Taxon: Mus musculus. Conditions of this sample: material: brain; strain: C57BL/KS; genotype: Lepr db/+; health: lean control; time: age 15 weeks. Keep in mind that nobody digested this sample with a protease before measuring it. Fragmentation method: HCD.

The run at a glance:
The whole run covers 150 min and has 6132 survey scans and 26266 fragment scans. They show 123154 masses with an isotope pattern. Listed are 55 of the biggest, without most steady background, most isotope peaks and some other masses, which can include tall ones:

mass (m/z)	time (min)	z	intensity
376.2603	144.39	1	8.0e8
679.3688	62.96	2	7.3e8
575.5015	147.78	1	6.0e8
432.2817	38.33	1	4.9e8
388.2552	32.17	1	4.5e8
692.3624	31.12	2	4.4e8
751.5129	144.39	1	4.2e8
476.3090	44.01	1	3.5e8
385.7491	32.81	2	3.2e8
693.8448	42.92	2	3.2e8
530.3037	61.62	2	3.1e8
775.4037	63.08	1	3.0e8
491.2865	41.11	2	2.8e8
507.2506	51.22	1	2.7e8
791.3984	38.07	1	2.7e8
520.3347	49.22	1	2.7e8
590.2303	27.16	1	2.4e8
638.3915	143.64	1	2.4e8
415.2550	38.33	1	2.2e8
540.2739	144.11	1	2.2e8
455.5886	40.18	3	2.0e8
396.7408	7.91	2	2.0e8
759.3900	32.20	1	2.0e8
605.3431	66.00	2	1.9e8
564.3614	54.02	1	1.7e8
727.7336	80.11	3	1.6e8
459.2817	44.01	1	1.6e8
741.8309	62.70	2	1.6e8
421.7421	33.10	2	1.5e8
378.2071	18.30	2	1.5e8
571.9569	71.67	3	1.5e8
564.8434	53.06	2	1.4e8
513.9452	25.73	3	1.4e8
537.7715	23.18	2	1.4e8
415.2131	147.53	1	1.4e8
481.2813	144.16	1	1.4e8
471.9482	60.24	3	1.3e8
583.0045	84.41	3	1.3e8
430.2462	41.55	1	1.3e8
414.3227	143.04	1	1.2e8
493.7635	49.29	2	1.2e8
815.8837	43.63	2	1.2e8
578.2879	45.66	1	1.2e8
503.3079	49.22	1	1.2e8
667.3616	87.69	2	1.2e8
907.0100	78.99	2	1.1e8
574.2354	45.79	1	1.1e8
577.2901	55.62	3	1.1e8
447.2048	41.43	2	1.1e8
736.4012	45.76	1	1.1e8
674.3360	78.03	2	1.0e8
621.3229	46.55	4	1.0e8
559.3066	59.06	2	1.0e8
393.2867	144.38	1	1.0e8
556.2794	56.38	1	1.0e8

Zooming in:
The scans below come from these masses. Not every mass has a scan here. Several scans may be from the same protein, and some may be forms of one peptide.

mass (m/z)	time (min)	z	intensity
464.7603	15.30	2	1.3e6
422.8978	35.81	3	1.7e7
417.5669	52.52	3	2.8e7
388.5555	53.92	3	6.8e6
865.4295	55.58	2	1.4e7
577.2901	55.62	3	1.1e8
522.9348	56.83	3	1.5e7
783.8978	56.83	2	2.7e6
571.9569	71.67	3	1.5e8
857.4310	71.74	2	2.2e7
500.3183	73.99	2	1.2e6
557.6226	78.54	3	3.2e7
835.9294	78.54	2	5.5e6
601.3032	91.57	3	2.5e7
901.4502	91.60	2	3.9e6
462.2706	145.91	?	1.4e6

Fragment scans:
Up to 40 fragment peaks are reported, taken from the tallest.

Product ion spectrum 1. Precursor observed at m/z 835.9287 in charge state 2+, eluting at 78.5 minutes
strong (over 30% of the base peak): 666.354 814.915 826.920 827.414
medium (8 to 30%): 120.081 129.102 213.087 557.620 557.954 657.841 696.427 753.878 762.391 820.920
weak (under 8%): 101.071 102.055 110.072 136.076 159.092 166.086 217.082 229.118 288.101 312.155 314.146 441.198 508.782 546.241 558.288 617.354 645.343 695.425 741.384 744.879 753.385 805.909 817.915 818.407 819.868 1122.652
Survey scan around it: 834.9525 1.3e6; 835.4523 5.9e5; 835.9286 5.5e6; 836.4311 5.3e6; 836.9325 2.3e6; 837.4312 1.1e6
Ions assigned:
y1: 166.086
b2: 288.101
b7^2: 508.782
b10^2: 666.354
b12^2: 753.385
b10-17^2: 657.841
b12-17^2: 744.879
precursor-18^2: 826.920
precursor-17^2: 827.414
imm. F: 120.081
Assignment: [Acetyl]-MNFLRRRLSDSSF [good, 90%]

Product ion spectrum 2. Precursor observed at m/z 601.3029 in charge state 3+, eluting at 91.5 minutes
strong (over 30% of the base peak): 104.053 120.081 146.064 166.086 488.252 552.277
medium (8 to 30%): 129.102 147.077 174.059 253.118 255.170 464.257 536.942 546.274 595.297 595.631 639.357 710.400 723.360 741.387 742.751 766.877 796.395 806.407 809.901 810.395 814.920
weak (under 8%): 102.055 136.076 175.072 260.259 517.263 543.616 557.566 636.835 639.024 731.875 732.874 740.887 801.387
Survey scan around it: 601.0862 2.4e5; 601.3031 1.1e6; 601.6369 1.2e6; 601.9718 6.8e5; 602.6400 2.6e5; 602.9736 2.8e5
Ions assigned:
y1: 166.086
y2: 253.118
y13^2: 814.920
y13^3: 543.616
b1: 174.059
b11^2: 731.875
y12-17^2: 740.887
y13-17^2: 806.407
b11-17^2: 723.360
b12-17^2: 766.877
b13-18^2: 809.901
b13-17^2: 810.395
a1: 146.064
precursor-18^3: 595.297
internal-SS-28: 147.077
internal-SS: 175.072
imm. M: 104.053
imm. F: 120.081
precursor-18^3 M+1: 595.631
y12-17^2 M+1: 741.387
Assignment: [Acetyl]-MMNFLRRRLSDSSF [good, 90%]

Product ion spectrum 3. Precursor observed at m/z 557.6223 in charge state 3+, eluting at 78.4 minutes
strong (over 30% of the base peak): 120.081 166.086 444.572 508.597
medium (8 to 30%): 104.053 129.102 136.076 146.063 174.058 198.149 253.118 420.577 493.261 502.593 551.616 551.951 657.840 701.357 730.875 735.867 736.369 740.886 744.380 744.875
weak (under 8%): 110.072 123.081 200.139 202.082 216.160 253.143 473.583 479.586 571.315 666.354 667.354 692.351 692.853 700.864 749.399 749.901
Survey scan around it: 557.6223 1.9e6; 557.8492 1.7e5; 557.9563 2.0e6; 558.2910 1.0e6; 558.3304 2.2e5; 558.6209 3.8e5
Compared with scan 2, the neutral mass is about 131.04 Da lighter. Recurring here: scan 2's b1, y1 and y2. Shifted by that mass, divided by the ion's charge: scan 2's b11^2 to 666.354 (b10^2 here), y13^2 to 749.399 (y12^2 here).
Ions assigned:
y1: 166.086
y2: 253.118
y12^2: 749.399
b1: 174.058
b10^2: 666.354
y12-17^2: 740.886
b10-17^2: 657.840
b11-18^2: 700.864
b11-17^2: 701.357
b12-18^2: 744.380
b12-17^2: 744.875
a1: 146.063
precursor-18^3: 551.616
imm. M: 104.053
imm. F: 120.081
precursor-18^3 M+1: 551.951
y12^2 M+1: 749.901
Assignment: [Acetyl]-MNFLRRRLSDSSF [good, 90%]

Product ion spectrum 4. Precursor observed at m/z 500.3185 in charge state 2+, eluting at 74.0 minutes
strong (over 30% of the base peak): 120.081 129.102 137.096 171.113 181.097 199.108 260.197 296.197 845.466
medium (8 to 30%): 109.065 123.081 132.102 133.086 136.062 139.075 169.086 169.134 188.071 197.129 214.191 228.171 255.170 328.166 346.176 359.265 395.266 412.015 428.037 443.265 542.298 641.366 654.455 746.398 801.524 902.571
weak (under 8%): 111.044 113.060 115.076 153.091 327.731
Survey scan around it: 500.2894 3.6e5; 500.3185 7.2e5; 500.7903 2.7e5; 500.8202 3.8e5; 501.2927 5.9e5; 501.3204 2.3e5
Ions assigned:
y1: 132.102
y2: 260.197
y3: 359.265
y6: 654.455
y6^2: 327.731
y7: 801.524
y8: 902.571
b2: 199.108
b3: 346.176
b5: 542.298
b6: 641.366
b2-18: 181.097
b3-18: 328.166
a2: 171.113
internal-PV-28: 169.134
internal-PV: 197.129
internal-VK: 228.171
internal-PVV: 296.197
internal-PVVV: 395.266
internal-FPVV: 443.265
imm. F: 120.081
Assignment: PTFPVVVKI [firm, 99%]

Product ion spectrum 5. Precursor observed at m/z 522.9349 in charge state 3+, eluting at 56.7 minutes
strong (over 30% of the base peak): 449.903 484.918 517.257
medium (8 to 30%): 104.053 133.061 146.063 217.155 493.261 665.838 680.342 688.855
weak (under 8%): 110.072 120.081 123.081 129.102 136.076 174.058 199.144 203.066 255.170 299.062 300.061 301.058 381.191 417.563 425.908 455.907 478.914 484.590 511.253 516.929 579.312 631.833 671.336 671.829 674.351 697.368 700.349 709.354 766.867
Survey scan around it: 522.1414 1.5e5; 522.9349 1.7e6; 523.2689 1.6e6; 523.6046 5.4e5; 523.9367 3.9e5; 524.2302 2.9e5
Ions assigned:
y1: 133.061
y11^2: 697.368
b1: 174.058
b10^2: 674.351
y2-17: 203.066
y8-18^2: 493.261
y10-17^2: 631.833
y11-17^2: 688.855
b10-17^2: 665.838
b11-17^2: 709.354
a1: 146.063
precursor-18^3: 516.929
precursor-17^3: 517.257
imm. M: 104.053
imm. Y: 136.076
Assignment: [Acetyl]-MNYLRRRLSDSN [good, 90%]

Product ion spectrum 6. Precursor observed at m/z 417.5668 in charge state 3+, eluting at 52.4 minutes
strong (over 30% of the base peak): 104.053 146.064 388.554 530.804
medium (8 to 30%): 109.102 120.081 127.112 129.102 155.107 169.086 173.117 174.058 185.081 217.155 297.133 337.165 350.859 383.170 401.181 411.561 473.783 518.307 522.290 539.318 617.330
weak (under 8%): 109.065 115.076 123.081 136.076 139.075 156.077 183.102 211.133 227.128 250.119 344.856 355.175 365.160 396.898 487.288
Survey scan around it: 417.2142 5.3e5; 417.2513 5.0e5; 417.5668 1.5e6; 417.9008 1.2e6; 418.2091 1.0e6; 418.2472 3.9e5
Ions assigned:
y8^2: 539.318
b1: 174.058
y7-17^2: 473.783
y8-17^2: 530.804
a1: 146.064
precursor-18^3: 411.561
imm. M: 104.053
imm. Y: 136.076
Assignment: [Acetyl]-MNYLRRRLS [tentative, 60%]

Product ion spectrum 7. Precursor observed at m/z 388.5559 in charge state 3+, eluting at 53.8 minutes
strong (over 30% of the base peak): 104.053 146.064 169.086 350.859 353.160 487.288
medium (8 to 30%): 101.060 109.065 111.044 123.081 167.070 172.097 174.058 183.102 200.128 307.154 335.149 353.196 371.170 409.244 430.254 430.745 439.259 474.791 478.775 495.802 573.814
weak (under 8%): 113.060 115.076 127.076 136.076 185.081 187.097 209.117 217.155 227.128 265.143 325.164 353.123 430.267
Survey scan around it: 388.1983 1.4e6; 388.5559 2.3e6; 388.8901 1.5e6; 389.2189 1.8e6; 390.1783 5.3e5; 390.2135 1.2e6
Ions assigned: nothing assigned
Assignment: unknown

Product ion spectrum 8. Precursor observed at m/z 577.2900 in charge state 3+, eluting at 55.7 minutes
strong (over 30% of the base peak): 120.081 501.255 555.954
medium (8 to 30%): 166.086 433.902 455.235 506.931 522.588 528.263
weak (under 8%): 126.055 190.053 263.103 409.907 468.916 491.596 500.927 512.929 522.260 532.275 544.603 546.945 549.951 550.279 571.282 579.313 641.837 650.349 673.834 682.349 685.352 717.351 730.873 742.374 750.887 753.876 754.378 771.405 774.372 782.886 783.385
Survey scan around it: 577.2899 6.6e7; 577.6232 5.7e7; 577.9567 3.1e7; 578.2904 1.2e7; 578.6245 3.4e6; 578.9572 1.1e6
Ions assigned:
y1: 166.086
b1: 190.053
b10^2: 682.349
b12^2: 782.886
y2-17: 263.103
b10-17^2: 673.834
b11-17^2: 717.351
b12-17^2: 774.372
precursor-64^3: 555.954
precursor-18^3: 571.282
imm. F: 120.081
b12^2 M+1: 783.385
Assignment: [Acetyl]-M[Oxidation]NYLRRRLSDSNF [good, 90%]

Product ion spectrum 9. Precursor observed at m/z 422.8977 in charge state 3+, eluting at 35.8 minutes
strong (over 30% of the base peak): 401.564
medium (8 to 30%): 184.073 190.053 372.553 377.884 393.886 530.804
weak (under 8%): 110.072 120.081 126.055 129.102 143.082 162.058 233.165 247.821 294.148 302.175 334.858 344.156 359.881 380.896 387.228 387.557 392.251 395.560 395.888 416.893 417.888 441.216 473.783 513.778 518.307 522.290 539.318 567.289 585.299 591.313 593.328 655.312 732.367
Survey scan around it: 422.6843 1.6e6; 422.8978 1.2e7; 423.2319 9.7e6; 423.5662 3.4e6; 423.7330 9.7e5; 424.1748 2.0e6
Ions assigned:
y8^2: 539.318
y8^3: 359.881
b1: 190.053
y6-17^2: 392.251
y7-17^2: 473.783
y8-17^2: 530.804
a1: 162.058
precursor-64^3: 401.564
precursor-18^3: 416.893
Assignment: [Acetyl]-M[Oxidation]NYLRRRLS [tentative, 60%]

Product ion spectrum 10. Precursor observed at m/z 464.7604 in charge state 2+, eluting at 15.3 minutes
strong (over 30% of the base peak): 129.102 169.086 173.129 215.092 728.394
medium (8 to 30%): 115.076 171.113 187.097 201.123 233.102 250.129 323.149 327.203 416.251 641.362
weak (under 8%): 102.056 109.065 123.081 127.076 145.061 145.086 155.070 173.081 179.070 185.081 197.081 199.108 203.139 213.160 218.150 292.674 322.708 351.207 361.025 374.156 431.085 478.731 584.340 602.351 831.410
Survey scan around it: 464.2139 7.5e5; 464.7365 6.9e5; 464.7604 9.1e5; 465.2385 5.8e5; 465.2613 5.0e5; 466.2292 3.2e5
Ions assigned:
y2: 218.150
y4: 416.251
y6: 584.340
y6^2: 292.674
y7: 641.362
y8: 728.394
b2: 201.123
a2: 173.129
internal-SG: 145.061
internal-PT-28: 171.113
internal-PT: 199.108
internal-PTK: 327.203
Assignment: SISGPAPTKA [good, 95%]

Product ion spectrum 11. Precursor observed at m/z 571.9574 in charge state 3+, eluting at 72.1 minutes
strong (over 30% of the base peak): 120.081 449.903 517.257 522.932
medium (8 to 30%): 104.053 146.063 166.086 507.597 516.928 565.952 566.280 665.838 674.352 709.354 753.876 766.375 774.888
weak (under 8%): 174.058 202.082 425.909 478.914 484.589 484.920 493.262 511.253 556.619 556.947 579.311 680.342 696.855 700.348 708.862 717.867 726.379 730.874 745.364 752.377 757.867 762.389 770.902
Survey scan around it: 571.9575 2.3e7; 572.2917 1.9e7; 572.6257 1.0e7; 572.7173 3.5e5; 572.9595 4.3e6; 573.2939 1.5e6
Against scan 8, this peptide measures about 16.00 Da lighter. Shared peaks include that scan's y1. Moved by the same mass, divided by the ion's charge: scan 8's b1 to 174.058, b10^2 to 674.352, b12^2 to 774.888.
Ions assigned:
y1: 166.086
y12^2: 770.902
b1: 174.058
b10^2: 674.352
b11^2: 717.867
b12^2: 774.888
y12-17^2: 762.389
b10-17^2: 665.838
b11-18^2: 708.862
b11-17^2: 709.354
b12-17^2: 766.375
a1: 146.063
precursor-18^3: 565.952
precursor-17^3: 566.280
internal-SN: 202.082
imm. M: 104.053
imm. F: 120.081
Assignment: [Acetyl]-MNYLRRRLSDSNF [good, 90%]

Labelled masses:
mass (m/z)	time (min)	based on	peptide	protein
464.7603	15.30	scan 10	SISGPAPTKA	Syn1
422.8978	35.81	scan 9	[Acetyl]-M[Oxidation]NYLRRRLS (uncertain)	Syn1, if the peptide is right
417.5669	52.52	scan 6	[Acetyl]-MNYLRRRLS (uncertain)	Syn1, if the peptide is right
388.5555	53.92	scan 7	unknown	-
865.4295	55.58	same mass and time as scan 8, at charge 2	[Acetyl]-M[Oxidation]NYLRRRLSDSNF	Syn1
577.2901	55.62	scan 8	[Acetyl]-M[Oxidation]NYLRRRLSDSNF	Syn1
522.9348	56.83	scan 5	[Acetyl]-MNYLRRRLSDSN	Syn1
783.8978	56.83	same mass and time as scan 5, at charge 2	[Acetyl]-MNYLRRRLSDSN	Syn1
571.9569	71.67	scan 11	[Acetyl]-MNYLRRRLSDSNF	Syn1
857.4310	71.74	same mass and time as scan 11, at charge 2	[Acetyl]-MNYLRRRLSDSNF	Syn1
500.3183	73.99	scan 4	PTFPVVVKI	Syn2
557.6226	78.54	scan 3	[Acetyl]-MNFLRRRLSDSSF	Syn2 (or a close relative)
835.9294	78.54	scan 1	[Acetyl]-MNFLRRRLSDSSF	Syn2 (or a close relative)
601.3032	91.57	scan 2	[Acetyl]-MMNFLRRRLSDSSF	Syn2
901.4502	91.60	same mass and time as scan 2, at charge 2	[Acetyl]-MMNFLRRRLSDSSF	Syn2
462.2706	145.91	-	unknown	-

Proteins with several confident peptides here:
- Scans 1, 2, 3 and 4: 3 peptides of Synapsin-2 (Syn2, Q64332). These scans cover residues 1-14 and 263-271 of its 586 residues. 1 of the peptides could also come from a close relative.
- Scans 5, 8, 10 and 11: 3 peptides of Synapsin-1 (Syn1, O88935). These scans cover residues 1-13 and 568-577 of its 706 residues. Scans 6 and 9 may belong here too.